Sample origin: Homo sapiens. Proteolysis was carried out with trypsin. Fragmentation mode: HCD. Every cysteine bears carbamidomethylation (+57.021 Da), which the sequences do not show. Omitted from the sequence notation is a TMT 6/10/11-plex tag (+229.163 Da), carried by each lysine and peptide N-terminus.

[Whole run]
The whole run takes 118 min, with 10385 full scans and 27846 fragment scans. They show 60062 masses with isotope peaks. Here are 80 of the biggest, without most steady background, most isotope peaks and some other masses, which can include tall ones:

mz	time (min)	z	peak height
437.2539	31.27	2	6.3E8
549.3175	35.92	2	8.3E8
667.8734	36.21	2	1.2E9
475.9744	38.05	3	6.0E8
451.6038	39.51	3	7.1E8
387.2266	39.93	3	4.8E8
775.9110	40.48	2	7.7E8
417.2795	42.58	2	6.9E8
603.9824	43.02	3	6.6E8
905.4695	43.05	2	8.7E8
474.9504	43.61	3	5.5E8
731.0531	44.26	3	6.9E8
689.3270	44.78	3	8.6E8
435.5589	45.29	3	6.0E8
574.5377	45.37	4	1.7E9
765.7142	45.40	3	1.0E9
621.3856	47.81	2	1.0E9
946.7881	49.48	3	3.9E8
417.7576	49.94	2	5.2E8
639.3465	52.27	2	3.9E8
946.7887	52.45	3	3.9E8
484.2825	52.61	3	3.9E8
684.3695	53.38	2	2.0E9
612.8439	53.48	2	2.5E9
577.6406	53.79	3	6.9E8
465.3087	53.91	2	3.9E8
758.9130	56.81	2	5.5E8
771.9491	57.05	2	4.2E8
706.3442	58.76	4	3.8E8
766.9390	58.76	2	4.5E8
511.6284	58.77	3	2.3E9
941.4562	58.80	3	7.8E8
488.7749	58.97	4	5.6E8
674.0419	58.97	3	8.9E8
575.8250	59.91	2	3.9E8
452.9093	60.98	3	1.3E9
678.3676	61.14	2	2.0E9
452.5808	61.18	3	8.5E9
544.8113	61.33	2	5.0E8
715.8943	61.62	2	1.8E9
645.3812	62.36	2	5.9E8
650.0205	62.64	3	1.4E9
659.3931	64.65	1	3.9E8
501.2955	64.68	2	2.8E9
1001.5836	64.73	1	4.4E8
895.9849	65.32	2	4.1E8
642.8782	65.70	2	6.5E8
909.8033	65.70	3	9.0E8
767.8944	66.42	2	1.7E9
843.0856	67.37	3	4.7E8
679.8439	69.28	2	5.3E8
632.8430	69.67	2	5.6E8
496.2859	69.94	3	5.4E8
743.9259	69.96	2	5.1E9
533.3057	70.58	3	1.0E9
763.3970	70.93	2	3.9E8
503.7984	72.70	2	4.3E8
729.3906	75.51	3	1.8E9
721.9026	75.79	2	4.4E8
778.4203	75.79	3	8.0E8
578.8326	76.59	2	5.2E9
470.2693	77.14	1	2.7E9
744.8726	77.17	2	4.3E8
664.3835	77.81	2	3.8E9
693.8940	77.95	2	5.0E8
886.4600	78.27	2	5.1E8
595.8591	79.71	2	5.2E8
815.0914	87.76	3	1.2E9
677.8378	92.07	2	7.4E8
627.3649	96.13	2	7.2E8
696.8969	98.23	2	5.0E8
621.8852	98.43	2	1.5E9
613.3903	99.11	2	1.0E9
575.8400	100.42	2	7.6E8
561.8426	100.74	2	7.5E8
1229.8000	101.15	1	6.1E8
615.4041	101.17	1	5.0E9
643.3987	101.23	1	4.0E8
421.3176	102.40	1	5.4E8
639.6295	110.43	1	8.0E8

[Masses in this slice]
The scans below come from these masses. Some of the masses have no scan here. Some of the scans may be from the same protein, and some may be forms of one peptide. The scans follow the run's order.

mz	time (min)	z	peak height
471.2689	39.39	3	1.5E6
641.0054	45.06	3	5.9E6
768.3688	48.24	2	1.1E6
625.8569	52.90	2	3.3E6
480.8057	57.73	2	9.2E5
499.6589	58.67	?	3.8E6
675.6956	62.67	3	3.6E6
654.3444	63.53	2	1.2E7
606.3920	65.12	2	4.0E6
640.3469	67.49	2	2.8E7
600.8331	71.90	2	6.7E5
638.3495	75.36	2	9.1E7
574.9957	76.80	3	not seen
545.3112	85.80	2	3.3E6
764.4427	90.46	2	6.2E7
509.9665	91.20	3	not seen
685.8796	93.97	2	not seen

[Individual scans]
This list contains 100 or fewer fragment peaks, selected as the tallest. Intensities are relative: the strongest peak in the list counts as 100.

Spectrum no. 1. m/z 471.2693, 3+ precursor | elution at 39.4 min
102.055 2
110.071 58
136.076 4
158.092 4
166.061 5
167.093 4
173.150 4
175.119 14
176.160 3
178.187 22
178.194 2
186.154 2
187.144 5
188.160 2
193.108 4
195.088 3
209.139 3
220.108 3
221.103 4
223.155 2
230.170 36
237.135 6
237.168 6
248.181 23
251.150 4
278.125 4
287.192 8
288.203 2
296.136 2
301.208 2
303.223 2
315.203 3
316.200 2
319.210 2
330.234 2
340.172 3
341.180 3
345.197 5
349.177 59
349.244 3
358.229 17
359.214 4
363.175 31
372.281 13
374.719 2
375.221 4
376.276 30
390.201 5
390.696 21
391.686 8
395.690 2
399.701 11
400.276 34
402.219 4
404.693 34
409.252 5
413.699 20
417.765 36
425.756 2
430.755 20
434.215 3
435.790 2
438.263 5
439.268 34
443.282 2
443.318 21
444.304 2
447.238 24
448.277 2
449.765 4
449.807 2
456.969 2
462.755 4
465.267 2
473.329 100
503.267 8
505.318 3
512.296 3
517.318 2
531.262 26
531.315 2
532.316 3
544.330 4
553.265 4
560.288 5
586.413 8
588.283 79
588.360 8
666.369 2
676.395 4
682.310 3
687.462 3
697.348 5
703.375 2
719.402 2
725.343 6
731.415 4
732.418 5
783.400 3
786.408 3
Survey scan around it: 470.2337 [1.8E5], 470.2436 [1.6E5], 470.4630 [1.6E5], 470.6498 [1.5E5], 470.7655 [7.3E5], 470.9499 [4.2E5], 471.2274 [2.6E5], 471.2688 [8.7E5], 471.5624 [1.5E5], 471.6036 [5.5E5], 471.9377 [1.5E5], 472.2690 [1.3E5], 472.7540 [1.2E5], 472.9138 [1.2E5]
What it could be:
1. N[Deamidated]GEGHTLPK: 99%
Protein: Acetyl-CoA carboxylase 2 (ACACB, O00763)
Fragment annotation: 473.329 y2, 588.283 b4, 110.071 imm(H), 230.170 whole tag, 404.693 b6-18(2+), 363.175 b5(2+), 376.276 y1, 531.262 b3, 413.699 b6(2+), 503.267 a3, 586.413 y3, 237.168 y2(2+), 725.343 b5, 345.197 b1, 697.348 a5, 560.288 a4, 167.093 int(GH-28), 402.219 b2, 278.125 int(GHT-18), 195.088 int(GH), 687.462 y4, 465.267 parent-18(3+), 296.136 int(GHT), 102.055 imm(E)

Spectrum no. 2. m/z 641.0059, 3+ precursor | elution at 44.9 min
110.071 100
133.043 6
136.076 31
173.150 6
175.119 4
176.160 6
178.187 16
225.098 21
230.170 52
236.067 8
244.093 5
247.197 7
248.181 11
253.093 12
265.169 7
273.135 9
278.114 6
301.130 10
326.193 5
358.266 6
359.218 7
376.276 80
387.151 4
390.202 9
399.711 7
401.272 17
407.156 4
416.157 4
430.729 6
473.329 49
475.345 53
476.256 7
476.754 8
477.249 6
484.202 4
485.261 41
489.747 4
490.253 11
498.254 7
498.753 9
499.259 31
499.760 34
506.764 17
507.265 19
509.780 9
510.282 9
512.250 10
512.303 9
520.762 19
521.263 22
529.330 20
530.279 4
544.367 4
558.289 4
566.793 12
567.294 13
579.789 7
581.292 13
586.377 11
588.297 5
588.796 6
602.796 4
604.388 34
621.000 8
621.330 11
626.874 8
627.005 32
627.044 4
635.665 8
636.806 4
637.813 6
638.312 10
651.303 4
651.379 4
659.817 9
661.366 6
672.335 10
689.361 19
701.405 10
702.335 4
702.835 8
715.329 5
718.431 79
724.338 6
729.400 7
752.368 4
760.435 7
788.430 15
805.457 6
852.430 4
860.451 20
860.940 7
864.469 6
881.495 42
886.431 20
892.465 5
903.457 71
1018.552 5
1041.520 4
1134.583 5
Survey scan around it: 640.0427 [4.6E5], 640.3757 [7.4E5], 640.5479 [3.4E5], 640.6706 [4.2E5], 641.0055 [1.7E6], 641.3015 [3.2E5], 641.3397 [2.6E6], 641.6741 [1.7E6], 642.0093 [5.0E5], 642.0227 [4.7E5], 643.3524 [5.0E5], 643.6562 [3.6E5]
What it could be: no confident match

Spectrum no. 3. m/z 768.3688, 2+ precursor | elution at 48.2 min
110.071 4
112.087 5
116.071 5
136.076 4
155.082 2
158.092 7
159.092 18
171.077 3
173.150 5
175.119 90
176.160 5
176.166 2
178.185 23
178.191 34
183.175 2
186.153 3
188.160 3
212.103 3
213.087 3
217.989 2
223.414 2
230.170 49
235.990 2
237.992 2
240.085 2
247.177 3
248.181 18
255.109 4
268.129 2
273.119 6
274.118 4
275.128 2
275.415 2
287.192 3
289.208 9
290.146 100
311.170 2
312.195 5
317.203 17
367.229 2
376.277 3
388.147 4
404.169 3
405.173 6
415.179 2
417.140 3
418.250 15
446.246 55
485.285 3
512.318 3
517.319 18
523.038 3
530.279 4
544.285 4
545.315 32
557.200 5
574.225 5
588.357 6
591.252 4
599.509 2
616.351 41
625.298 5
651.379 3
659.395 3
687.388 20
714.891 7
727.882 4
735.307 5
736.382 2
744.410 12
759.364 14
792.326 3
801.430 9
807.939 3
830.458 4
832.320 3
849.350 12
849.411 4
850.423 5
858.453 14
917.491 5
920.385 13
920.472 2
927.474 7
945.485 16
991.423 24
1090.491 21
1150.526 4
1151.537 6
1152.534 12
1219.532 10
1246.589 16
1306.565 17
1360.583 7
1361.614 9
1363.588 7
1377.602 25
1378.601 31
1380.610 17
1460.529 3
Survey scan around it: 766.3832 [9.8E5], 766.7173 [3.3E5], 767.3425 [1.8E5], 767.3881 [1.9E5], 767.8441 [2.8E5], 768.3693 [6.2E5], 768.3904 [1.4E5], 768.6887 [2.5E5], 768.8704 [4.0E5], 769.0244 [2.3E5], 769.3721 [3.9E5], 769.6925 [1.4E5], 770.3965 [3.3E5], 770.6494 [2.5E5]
What it could be:
1. SEVAAGGGSWDDR: 99%
Protein: Microtubule-associated protein 1S (MAP1S, Q66K74)
Fragment annotation: 290.146 y2, 175.119 y1, 446.246 b2, 230.170 whole tag, 616.351 b4, 545.315 b3, 991.423 y10, 1090.491 y11, 687.388 b5, 517.319 a3, 159.092 imm(W), 317.203 b1, 945.485 b9, 1246.589 b11, 418.250 a2, 858.453 b8, 759.364 parent-18(2+), 920.385 y9, 849.350 y8, 744.410 b6, 1219.532 y12, 801.430 b7, 289.208 a1, 1361.614 b12, 158.092 y1-17, 927.474 b9-18, 273.119 y2-17, 588.357 a4, 405.173 y3, 917.491 a9, 112.087 imm(R-17), 735.307 y6, 574.225 y4-17, 388.147 y3-17, 274.118 int(SW), 591.252 y4, 830.458 a8, 659.395 a5, 792.326 y7, 832.320 y8-17, 417.140 int(WDD)

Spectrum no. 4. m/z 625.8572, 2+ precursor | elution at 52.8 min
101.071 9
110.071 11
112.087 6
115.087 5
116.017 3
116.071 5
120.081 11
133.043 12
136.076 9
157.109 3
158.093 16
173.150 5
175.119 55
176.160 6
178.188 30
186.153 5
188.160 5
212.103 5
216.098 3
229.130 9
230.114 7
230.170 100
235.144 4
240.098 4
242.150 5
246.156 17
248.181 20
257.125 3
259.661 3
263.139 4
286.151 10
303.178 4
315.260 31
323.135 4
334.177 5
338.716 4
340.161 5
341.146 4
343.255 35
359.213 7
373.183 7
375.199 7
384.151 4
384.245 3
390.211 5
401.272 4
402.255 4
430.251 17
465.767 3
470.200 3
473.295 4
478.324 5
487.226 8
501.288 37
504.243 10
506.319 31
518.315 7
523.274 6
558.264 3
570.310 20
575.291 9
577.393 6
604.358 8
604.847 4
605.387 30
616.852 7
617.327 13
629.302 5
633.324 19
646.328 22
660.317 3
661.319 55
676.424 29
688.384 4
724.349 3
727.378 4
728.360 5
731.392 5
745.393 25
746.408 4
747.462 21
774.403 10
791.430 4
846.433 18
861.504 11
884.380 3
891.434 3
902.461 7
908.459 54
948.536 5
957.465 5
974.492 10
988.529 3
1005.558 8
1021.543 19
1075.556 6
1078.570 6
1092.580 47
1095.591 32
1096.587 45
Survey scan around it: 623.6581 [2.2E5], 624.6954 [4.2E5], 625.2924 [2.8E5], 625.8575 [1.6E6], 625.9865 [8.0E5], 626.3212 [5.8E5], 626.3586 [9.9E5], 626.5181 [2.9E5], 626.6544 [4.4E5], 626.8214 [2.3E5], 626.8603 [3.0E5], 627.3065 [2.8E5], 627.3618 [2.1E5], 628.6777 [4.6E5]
What it could be:
1. IYVAANSGAR: 99%
Protein: Acetyl-CoA carboxylase 2 (ACACB, O00763)
Fragment annotation: 230.170 whole tag, 175.119 y1, 908.459 y9, 343.255 b1, 315.260 a1, 506.319 b2, 605.387 b3, 676.424 b4, 745.393 y8, 646.328 y7, 747.462 b5, 246.156 y2, 158.093 y1-17, 861.504 b6, 286.151 y3-17, 229.130 y2-17, 575.291 y6, 136.076 imm(Y), 487.226 y5-17, 1005.558 b8, 616.852 parent-18(2+), 373.183 y4-17, 577.393 a3, 112.087 imm(R-17), 242.150 int(VAA), 478.324 a2, 948.536 b7, 629.302 y7-17, 334.177 int(YVA), 390.211 y4, 303.178 y3, 257.125 int(AAN), 988.529 b8-17, 157.109 y1-18, 558.264 y6-17, 891.434 y9-17, 216.098 int(SGA)

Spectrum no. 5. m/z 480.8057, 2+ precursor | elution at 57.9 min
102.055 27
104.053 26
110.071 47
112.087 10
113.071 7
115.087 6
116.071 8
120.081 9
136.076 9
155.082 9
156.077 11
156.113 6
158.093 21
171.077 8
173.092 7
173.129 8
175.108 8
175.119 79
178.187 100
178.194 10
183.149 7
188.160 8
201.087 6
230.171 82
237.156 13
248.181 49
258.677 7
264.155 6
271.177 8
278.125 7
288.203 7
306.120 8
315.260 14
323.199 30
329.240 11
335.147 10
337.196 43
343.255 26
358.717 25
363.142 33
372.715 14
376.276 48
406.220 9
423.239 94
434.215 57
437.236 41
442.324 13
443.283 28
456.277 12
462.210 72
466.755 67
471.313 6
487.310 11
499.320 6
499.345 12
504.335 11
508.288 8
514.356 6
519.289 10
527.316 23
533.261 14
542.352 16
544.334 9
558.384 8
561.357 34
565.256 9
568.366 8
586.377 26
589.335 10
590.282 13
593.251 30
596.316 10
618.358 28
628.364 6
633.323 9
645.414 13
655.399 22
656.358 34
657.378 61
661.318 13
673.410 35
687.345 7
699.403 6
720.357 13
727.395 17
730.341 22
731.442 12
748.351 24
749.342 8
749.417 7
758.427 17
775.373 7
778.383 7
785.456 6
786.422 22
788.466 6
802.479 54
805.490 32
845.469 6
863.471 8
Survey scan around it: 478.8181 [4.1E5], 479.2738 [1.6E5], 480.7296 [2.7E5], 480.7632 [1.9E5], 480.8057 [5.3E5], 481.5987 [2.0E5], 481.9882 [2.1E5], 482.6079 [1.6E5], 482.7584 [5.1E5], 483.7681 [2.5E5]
What it could be:
1. LVGSSLR: 98%
Protein: SH3 domain-binding protein 1 (SH3BP1, Q9Y3L3)
Fragment annotation: 230.171 whole tag, 175.119 y1, 673.410 b5, 618.358 y6, 586.377 b4, 343.255 b1, 655.399 b5-18, 158.093 y1-17, 315.260 a1, 645.414 a5, 442.324 b2, 499.345 b3, 519.289 y5, 112.087 imm(R-17), 568.366 b4-18, 558.384 a4, 271.177 y2-17, 288.203 y2

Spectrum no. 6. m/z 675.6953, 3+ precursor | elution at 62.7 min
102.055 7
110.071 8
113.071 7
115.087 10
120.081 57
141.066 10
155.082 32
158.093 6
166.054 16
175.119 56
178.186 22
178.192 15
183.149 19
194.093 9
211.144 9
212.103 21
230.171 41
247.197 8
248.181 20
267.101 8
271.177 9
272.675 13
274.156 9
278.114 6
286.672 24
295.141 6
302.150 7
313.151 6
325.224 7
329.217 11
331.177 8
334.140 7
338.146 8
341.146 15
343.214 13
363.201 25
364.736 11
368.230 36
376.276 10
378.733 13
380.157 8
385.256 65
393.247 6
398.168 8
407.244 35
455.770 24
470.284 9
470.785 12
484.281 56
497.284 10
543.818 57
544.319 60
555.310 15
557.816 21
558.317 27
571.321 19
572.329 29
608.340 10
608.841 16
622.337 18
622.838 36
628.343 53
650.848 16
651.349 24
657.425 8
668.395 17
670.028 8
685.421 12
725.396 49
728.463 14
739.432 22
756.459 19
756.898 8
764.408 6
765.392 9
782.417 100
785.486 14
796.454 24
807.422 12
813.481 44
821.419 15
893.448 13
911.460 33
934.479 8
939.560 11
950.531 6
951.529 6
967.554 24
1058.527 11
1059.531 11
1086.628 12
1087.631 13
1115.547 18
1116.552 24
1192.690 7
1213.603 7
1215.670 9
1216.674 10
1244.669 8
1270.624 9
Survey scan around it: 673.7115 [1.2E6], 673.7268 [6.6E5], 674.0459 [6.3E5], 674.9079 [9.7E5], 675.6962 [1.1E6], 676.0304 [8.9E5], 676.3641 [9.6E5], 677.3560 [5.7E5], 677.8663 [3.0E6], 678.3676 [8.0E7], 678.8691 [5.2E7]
What it could be:
1. RGELAGPGFEGPGGEPIR: 99%
Protein: Rho guanine nucleotide exchange factor 17 (ARHGEF17, Q96PE2)
Fragment annotation: 782.417 y8, 385.256 y3, 120.081 imm(F), 484.281 b8(2+), 175.119 y1, 628.343 y6, 725.396 y7, 813.481 b6, 230.171 whole tag, 368.230 y3-17, 407.244 b6(2+), 911.460 y9, 155.082 int(GP), 558.317 b9(2+)+i, 363.201 y7(2+), 651.349 b11(2+)+i, 455.770 b7(2+), 1116.552 y11+i, 286.672 b3(2+), 796.454 b6-17, 967.554 b8, 739.432 b5-17, 557.816 b9(2+), 212.103 int(GPG), 571.321 y5, 183.149 int(PI-28), 756.459 b5, 622.337 b10(2+), 1115.547 y11, 668.395 b4-17, 650.848 b11(2+), 555.310 b3-17, 341.146 int(EGPG), 728.463 a5, 785.486 a6, 378.733 b5(2+), 893.448 y9-18, 343.214 b4(2+), 685.421 b4, 1059.531 y10+i, 1058.527 y10, 939.560 a8, 211.144 int(PI), 271.177 y2-17, 765.392 y8-17, 657.425 a4, 302.150 int(PGF), 102.055 imm(E), 334.140 int(GFE), 764.408 y8-18, 951.529 b8-17+i, 950.531 b8-17, 158.093 y1-17

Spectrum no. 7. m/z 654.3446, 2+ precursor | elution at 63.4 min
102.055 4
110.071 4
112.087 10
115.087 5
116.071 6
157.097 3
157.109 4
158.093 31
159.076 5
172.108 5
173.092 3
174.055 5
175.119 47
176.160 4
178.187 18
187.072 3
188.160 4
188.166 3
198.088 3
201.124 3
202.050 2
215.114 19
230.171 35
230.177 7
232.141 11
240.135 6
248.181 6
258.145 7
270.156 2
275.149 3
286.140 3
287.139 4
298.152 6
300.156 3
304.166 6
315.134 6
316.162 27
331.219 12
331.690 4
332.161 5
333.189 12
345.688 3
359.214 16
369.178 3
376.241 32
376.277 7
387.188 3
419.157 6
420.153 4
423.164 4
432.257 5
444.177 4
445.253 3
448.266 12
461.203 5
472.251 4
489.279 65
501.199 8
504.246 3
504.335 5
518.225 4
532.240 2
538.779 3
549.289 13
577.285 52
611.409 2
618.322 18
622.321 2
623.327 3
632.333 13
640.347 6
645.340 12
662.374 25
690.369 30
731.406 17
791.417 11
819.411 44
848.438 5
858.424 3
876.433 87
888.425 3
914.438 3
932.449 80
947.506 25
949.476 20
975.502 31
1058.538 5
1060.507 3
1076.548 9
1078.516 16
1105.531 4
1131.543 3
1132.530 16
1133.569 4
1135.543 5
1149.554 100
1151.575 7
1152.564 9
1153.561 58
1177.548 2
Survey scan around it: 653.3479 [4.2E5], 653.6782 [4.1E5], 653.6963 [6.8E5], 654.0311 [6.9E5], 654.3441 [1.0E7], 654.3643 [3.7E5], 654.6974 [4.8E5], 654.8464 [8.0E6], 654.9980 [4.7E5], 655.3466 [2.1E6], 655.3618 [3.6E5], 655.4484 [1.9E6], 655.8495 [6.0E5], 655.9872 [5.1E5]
What it could be:
1. EW[Dioxidation]IEGVTGR: 90%
Protein: Calponin-1 (CNN1, P51911)
Fragment annotation: 876.433 b5, 932.449 y8-17, 489.279 y5, 577.285 b2, 175.119 y1, 819.411 b4, 230.171 whole tag, 975.502 b6, 158.093 y1-17, 690.369 b3, 316.162 y3-17, 662.374 a3, 947.506 a6, 949.476 y8, 215.114 y2-17, 618.322 y6, 731.406 y7, 359.214 b1, 549.289 a2, 331.219 a1, 645.340 parent-18(2+), 333.189 y3, 232.141 y2, 791.417 a4, 112.087 imm(R-17), 1076.548 b7, 258.145 int(GVT), 304.166 int(W[Dioxidation]I-28), 240.135 int(GVT-18), 159.076 int(TG), 1058.538 b7-18, 461.203 int(W[Dioxidation]IE), 848.438 a5, 332.161 int(W[Dioxidation]I), 432.257 y4, 472.251 y5-17, 518.225 int(W[Dioxidation]IEG), 157.109 y1-18, 1133.569 b8, 102.055 imm(E), 387.188 int(EGVT), 157.097 int(GV), 187.072 int(EG), 300.156 int(IEG), 286.140 int(EGV), 858.424 b5-18, 201.124 int(VT)

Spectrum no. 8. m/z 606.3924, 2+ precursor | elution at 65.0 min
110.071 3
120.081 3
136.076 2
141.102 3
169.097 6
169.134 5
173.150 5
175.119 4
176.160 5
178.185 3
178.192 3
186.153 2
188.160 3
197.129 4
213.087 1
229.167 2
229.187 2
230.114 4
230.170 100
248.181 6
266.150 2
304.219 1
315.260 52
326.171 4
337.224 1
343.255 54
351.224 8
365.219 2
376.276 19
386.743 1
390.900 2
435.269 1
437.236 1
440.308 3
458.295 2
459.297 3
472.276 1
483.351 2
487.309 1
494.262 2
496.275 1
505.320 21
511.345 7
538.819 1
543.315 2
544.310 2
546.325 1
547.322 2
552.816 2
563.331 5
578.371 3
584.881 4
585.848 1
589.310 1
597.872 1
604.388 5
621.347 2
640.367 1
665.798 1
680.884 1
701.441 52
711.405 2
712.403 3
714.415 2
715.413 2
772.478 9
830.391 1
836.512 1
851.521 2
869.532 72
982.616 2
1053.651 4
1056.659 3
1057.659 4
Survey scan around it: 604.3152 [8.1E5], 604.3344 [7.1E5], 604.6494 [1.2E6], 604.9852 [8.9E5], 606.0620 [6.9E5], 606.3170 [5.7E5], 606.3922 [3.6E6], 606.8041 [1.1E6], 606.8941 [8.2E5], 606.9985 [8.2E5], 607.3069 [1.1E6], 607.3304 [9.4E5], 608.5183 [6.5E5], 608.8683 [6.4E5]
What it could be:
1. IPAPVEK: 99%
Protein: Acetyl-CoA carboxylase 2 (ACACB, O00763)
Fragment annotation: 230.170 whole tag, 869.532 y6, 343.255 b1, 315.260 a1, 701.441 y4, 505.320 y2, 376.276 y1, 772.478 y5, 351.224 y4(2+), 511.345 b3, 169.097 int(PA), 169.134 int(PV-28), 604.388 y3, 326.171 int(PVE), 197.129 int(PV), 141.102 int(PA-28), 440.308 b2, 483.351 a3, 494.262 int(PAPVE), 851.521 y6-18, 365.219 int(PAPV), 266.150 int(PAP), 487.309 y2-18, 386.743 y5(2+), 836.512 b6, 435.269 y6(2+)

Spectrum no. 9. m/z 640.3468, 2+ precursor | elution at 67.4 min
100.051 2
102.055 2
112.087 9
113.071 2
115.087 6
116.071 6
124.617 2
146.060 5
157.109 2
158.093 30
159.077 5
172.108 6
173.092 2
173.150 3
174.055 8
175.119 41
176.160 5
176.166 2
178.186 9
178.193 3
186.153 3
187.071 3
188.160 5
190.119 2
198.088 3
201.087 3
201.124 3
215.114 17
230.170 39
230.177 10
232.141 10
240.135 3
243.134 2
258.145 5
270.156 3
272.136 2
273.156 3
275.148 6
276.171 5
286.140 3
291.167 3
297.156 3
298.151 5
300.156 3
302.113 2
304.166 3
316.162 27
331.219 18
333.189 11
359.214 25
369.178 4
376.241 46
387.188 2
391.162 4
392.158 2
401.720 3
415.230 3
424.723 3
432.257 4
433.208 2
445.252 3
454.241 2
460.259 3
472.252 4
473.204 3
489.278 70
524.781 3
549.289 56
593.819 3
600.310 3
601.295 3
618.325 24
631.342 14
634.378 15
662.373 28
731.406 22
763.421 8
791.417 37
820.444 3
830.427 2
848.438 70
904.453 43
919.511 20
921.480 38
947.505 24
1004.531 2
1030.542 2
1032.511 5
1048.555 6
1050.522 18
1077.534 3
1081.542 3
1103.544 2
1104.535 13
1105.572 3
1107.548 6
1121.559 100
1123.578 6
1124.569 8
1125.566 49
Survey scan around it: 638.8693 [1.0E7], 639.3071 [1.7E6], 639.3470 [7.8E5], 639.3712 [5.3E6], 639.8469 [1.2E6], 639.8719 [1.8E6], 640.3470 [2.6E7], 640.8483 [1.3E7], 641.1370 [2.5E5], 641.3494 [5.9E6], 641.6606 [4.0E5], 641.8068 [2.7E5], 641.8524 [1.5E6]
Against scan 7, the neutral mass is about 28.00 Da lighter. The peaks in common include scan 7's b1, y1, y2, y3, y4, y5, y6 and y7. Moved by the same mass: scan 7's b2 to 549.289, b3 to 662.373, b4 to 791.417, b5 to 848.438, b6 to 947.505.
What it could be:
1. EW[Trp->Kynurenin]IEGVTGR: 90%
Protein: Calponin-1 (CNN1, P51911)
Fragment annotation: 848.438 b5, 489.278 y5, 549.289 b2, 904.453 y8-17, 175.119 y1, 230.170 whole tag, 921.480 y8, 791.417 b4, 158.093 y1-17, 662.373 b3, 316.162 y3-17, 359.214 b1, 947.505 b6, 618.325 y6, 731.406 y7, 919.511 a6, 331.219 a1, 215.114 y2-17, 634.378 a3, 631.342 parent-18(2+), 333.189 y3, 232.141 y2, 112.087 imm(R-17), 763.421 a4, 1048.555 b7, 159.077 int(TG), 258.145 int(GVT), 276.171 int(W[Trp->Kynurenin]I-28), 472.252 y5-17, 432.257 y4, 820.444 a5, 240.135 int(GVT-18), 1105.572 b8, 187.071 int(EG), 201.124 int(VT), 600.310 y6-18, 300.156 int(IEG), 601.295 y6-17, 415.230 y4-17, 304.166 int(W[Trp->Kynurenin]I), 286.140 int(EGV), 102.055 imm(E), 830.427 b5-18, 387.188 int(EGVT), 1030.542 b7-18, 157.109 y1-18, 243.134 int(IE), 433.208 int(W[Trp->Kynurenin]IE)

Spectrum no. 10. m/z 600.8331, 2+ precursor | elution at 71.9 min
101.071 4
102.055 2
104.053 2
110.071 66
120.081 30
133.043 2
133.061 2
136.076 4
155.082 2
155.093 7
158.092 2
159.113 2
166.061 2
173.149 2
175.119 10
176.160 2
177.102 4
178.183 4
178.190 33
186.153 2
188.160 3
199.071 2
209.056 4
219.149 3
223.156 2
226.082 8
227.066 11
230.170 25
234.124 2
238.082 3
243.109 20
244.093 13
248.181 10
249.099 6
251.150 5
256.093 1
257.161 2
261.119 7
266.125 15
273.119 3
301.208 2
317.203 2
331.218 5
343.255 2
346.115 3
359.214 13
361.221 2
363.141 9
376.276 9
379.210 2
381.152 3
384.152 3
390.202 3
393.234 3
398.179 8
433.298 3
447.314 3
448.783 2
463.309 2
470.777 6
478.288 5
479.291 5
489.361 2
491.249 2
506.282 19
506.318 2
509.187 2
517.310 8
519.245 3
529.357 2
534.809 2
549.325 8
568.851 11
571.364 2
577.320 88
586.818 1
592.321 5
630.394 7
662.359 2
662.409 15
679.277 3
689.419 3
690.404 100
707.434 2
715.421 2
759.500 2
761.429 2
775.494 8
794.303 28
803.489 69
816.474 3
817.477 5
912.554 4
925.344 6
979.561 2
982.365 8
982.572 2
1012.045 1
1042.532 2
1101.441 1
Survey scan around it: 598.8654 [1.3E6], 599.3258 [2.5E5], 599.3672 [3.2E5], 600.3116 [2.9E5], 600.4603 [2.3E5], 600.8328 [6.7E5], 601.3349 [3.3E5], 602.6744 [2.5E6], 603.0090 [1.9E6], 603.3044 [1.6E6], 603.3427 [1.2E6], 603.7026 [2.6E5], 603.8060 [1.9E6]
What it could be:
1. EFAILHQN: 99%
Protein: Sorting nexin-27 (SNX27, Q96L92)
Fragment annotation: 690.404 b4, 577.320 b3, 803.489 b5, 110.071 imm(H), 120.081 imm(F), 230.170 whole tag, 243.109 y2-18, 506.282 b2, 662.409 a4, 266.125 int(HQ), 244.093 y2-17, 359.214 b1, 398.179 y3, 549.325 a3, 775.494 a5, 261.119 y2, 470.777 b6(2+), 251.150 int(LH), 592.321 parent-17(2+), 331.218 a1, 478.288 a2, 101.071 imm(Q), 381.152 y3-17, 223.156 int(LH-28), 534.809 b7(2+), 133.061 y1, 102.055 imm(E), 379.210 int(LHQ)

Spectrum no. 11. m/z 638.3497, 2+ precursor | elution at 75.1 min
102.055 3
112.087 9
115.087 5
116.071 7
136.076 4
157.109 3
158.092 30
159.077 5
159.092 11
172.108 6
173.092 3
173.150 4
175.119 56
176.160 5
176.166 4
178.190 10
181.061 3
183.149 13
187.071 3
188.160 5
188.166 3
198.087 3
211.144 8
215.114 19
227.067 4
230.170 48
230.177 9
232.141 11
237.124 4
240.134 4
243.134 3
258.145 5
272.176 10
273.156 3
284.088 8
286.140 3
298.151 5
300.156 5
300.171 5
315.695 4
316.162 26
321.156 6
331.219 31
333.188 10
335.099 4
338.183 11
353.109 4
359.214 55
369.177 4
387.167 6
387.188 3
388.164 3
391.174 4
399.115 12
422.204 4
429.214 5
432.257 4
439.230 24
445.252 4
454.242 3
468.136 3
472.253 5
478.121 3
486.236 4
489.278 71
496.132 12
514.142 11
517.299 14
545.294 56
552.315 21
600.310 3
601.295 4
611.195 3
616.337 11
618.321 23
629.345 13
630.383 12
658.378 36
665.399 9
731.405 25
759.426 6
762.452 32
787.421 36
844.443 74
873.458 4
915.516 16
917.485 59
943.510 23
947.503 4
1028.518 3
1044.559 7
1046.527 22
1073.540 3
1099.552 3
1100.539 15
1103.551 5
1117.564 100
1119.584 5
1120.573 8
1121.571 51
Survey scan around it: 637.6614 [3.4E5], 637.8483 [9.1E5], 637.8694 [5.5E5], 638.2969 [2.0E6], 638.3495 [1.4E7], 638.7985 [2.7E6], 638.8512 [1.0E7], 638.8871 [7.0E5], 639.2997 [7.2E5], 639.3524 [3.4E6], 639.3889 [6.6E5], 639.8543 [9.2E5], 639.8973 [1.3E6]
Compared with scan 9, this peptide measures about 3.99 Da lighter. Recurring here: that scan's b1, y1, y2, y3, y4, y5, y6 and y7. Moved by the same mass: that scan's b2 to 545.294, b3 to 658.378, b4 to 787.421, b5 to 844.443, b6 to 943.510.
What it could be:
1. EWIEGVTGR: 99%
Protein: Calponin-1 (CNN1, P51911)
Fragment annotation: 844.443 b5, 489.278 y5, 917.485 y8, 545.294 b2, 175.119 y1, 359.214 b1, 230.170 whole tag, 787.421 b4, 658.378 b3, 331.219 a1, 158.092 y1-17, 316.162 y3-17, 731.405 y7, 943.510 b6, 618.321 y6, 215.114 y2-17, 915.516 a6, 517.299 a2, 629.345 parent-18(2+), 630.383 a3, 232.141 y2, 159.092 imm(W), 272.176 int(WI-28), 333.188 y3, 112.087 imm(R-17), 1044.559 b7, 759.426 a4, 300.156 int(IEG), 472.253 y5-17, 300.171 int(WI), 159.077 int(TG), 258.145 int(GVT), 429.214 int(WIE), 240.134 int(GVT-18), 432.257 y4, 601.295 y6-17, 486.236 int(WIEG), 187.071 int(EG), 157.109 y1-18, 243.134 int(IE), 286.140 int(EGV), 102.055 imm(E), 600.310 y6-18, 387.188 int(EGVT)

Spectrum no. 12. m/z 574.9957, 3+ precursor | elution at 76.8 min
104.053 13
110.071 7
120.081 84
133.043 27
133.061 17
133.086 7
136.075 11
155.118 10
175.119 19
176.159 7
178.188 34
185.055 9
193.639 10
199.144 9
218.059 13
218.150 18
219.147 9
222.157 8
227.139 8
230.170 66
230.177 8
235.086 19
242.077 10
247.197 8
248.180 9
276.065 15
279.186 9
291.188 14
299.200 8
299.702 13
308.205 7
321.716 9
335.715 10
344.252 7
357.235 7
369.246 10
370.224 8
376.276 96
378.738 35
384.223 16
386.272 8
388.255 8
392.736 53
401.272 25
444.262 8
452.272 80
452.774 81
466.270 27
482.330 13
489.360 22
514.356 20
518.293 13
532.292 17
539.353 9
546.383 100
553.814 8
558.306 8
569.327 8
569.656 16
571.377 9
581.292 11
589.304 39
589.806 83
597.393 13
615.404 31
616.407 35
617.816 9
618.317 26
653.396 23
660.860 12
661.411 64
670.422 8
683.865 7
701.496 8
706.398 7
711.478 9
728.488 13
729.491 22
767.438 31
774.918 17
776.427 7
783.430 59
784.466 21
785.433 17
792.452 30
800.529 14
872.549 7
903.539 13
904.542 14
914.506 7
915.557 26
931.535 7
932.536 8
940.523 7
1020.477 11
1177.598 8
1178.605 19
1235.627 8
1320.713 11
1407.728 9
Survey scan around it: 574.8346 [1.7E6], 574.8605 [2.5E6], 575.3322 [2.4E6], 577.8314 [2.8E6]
What it could be:
1. RIGNNFMDGLK: 99%
Protein: Calponin-1 (CNN1, P51911)
Fragment annotation: 546.383 y3, 376.276 y1, 120.081 imm(F), 230.170 whole tag, 661.411 y4, 392.736 b5(2+), 589.304 b8(2+), 767.438 b5-17, 792.452 y5, 466.270 b6(2+), 653.396 b4-17, 489.360 y2, 784.466 b5, 384.223 b5-17(2+), 904.542 a6+i, 482.330 b2-17, 104.053 imm(M), 903.539 a6, 193.639 b1(2+), 335.715 b4(2+), 539.353 b3-17, 617.816 b9(2+), 670.422 b4, 932.536 b6+i, 569.327 parent-17(3+), 386.272 b1, 1177.598 b8, 914.506 b6-17, 931.535 b6

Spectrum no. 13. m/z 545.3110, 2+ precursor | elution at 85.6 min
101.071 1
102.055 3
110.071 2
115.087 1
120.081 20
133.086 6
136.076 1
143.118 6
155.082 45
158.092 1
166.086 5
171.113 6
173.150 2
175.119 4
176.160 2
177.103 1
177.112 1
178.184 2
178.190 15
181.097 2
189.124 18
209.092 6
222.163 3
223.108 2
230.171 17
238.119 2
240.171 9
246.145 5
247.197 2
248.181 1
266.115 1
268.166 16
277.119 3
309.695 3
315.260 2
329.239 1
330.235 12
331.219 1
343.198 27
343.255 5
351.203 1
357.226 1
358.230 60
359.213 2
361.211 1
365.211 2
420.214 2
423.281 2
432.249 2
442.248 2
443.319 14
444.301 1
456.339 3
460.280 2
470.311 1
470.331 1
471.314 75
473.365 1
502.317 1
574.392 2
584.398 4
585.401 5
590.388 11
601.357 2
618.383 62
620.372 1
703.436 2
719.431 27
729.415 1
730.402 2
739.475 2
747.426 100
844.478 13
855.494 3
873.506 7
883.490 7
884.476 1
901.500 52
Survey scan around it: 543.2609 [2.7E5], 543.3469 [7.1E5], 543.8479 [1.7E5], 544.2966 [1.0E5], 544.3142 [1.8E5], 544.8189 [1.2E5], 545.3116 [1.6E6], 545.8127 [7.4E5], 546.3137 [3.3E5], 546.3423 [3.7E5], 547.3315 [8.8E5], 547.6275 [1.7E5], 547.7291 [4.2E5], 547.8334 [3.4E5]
What it could be:
1. QIFEPGLG: 99%
Protein: Calponin-1 (CNN1, P51911)
Fragment annotation: 747.426 b4, 471.314 b2, 618.383 b3, 358.230 b1, 901.500 b6, 155.082 int(PG), 343.198 y4, 719.431 a4, 120.081 imm(F), 189.124 y2, 230.171 whole tag, 268.166 int(PGL), 443.319 a2, 844.478 b5, 330.235 a1, 590.388 a3, 873.506 a6, 883.490 b6-18, 171.113 y2-18, 246.145 y3, 277.119 int(FE), 102.055 imm(E), 601.357 b3-17, 730.402 b4-17, 729.415 b4-18, 101.071 imm(Q), 884.476 b6-17

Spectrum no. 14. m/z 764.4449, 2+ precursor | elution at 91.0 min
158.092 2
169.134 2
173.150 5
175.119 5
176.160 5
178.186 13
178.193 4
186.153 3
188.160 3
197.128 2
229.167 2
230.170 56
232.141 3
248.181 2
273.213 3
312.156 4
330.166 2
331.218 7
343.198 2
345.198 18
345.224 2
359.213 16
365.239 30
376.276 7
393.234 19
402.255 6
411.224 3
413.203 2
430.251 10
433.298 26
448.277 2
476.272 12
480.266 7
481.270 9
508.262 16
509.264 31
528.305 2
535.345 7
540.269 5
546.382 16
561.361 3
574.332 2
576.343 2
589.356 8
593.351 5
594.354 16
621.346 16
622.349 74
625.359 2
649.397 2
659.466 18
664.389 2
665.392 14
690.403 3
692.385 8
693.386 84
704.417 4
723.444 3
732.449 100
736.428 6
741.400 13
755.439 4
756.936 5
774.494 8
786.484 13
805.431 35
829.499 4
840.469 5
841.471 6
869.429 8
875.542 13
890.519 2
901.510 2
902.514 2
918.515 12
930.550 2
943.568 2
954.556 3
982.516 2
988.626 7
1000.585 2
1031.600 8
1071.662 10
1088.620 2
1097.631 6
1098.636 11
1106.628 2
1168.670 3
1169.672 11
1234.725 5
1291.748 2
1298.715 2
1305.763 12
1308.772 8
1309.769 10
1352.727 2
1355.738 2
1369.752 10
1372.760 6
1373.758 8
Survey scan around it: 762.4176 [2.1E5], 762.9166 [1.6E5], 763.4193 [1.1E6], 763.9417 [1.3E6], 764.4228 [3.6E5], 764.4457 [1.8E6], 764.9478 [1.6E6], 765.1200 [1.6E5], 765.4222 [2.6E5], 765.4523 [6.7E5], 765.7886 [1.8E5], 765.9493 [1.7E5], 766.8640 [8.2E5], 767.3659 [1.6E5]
What it could be:
1. YM[Oxidation]ITDIIGK: 99%
Protein: Acetyl-CoA carboxylase 2 (ACACB, O00763)
Fragment annotation: 732.449 parent-64(2+), 230.170 whole tag, 805.431 b5-64, 365.239 a1, 433.298 y2, 393.234 b1, 659.466 y4, 546.382 y3, 875.542 y6, 476.272 b2-64, 918.515 b6-64, 1071.662 y8-64, 774.494 y5, 1031.600 b7-64, 589.356 b3-64, 869.429 b5, 376.276 y1, 988.626 y7, 540.269 b2, 755.439 parent-18(2+), 690.403 b4-64, 982.516 b6, 1088.620 b8-64, 625.359 a3

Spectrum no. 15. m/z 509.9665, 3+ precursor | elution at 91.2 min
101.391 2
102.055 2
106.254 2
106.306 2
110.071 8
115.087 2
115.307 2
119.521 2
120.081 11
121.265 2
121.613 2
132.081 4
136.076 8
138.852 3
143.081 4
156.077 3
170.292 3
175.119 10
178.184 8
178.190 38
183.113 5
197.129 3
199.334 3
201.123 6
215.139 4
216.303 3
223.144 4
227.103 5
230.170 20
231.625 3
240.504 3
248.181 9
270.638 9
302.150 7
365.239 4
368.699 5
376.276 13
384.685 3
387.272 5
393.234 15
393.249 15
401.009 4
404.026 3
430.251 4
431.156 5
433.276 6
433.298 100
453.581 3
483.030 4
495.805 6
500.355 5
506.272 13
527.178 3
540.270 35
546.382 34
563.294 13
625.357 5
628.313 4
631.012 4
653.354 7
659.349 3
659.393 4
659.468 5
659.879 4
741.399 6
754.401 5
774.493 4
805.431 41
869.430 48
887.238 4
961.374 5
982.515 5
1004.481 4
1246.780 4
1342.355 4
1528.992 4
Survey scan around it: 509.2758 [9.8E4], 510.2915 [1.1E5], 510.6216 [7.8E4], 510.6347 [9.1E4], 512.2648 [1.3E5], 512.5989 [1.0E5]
Same neutral mass as scan 14, in a different charge state and at about the same time. Shared peaks include scan 14's b2, b5, b6, y1, y2, y3, y4 and y5.
What it could be:
1. YM[Oxidation]ITDIIGK: 99%
Protein: Acetyl-CoA carboxylase 2 (ACACB, O00763)
Fragment annotation: 433.298 y2, 869.430 b5, 805.431 b5-64, 540.270 b2, 546.382 y3, 230.170 whole tag, 393.234 b1, 376.276 y1, 136.076 imm(Y), 653.354 b3, 625.357 a3, 982.515 b6, 659.468 y4, 754.401 b4, 215.139 int(IT), 774.493 y5, 365.239 a1, 197.129 int(IT-18)

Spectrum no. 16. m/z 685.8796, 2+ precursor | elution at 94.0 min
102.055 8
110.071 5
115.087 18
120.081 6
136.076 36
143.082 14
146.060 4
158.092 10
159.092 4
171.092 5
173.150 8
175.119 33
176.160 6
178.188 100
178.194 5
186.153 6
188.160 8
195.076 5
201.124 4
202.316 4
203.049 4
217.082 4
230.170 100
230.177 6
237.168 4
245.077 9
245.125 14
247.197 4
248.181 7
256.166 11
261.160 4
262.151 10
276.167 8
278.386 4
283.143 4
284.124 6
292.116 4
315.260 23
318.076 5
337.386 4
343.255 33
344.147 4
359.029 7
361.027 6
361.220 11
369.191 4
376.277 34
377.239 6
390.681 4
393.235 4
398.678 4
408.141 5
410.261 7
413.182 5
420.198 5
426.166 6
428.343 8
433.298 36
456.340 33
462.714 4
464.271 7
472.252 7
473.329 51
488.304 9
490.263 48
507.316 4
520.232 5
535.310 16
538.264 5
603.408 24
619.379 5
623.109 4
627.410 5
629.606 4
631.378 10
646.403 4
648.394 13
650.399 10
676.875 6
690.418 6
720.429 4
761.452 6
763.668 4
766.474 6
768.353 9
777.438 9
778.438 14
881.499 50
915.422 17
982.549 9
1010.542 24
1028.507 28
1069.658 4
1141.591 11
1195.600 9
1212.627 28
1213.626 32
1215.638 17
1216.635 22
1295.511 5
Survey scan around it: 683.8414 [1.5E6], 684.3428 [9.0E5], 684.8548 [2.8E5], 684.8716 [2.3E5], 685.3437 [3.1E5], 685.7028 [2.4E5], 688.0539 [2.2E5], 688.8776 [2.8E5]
What it could be:
1. LLFYDEVSR: 99%
Protein: Serine/threonine-protein kinase 11-interacting protein (STK11IP, Q8N1F8)
Fragment annotation: 230.170 whole tag, 881.499 b5, 490.263 y4, 136.076 imm(Y), 175.119 y1, 456.340 b2, 343.255 b1, 1028.507 y8, 1010.542 b6, 603.408 b3, 315.260 a1, 915.422 y7, 245.125 y2-17, 361.220 y3, 262.151 y2, 158.092 y1-17, 768.353 y6, 982.549 a6, 428.343 a2, 102.055 imm(E), 472.252 y4-18, 120.081 imm(F), 676.875 parent-18(2+), 766.474 b4, 426.166 int(FYD), 408.141 int(YDE), 344.147 int(DEV)

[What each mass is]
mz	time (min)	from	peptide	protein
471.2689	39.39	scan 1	N[Deamidated]GEGHTLPK	ACACB
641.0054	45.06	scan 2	not assigned	-
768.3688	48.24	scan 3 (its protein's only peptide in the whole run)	SEVAAGGGSWDDR	MAP1S (rests on one peptide)
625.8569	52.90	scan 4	IYVAANSGAR	ACACB
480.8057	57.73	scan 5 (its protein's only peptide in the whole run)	LVGSSLR	SH3BP1 (rests on one peptide)
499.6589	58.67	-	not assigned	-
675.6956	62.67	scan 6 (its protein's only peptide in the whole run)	RGELAGPGFEGPGGEPIR	ARHGEF17 (rests on one peptide)
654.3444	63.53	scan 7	EW[Dioxidation]IEGVTGR	CNN1
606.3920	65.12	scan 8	IPAPVEK	ACACB
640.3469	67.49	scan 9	EW[Trp->Kynurenin]IEGVTGR	CNN1
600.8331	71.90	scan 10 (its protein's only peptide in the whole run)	EFAILHQN	SNX27 (rests on one peptide)
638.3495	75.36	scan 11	EWIEGVTGR	CNN1
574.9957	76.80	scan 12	RIGNNFMDGLK	CNN1
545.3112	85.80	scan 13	QIFEPGLG	CNN1
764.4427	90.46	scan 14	YM[Oxidation]ITDIIGK	ACACB
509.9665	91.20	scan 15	YM[Oxidation]ITDIIGK	ACACB
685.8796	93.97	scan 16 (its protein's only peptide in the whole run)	LLFYDEVSR	STK11IP (rests on one peptide)

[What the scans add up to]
- Scans 1, 4, 8, 14 and 15: 4 peptides of Acetyl-CoA carboxylase 2 (ACACB, O00763). These scans cover residues 61-69, 1053-1059, 1825-1834 and 1891-1899 of its 2458 residues.
- Scans 7, 9, 11, 12 and 13: 3 peptides of Calponin-1 (CNN1, P51911). These scans cover residues 36-55 and 227-234 of its 297 residues.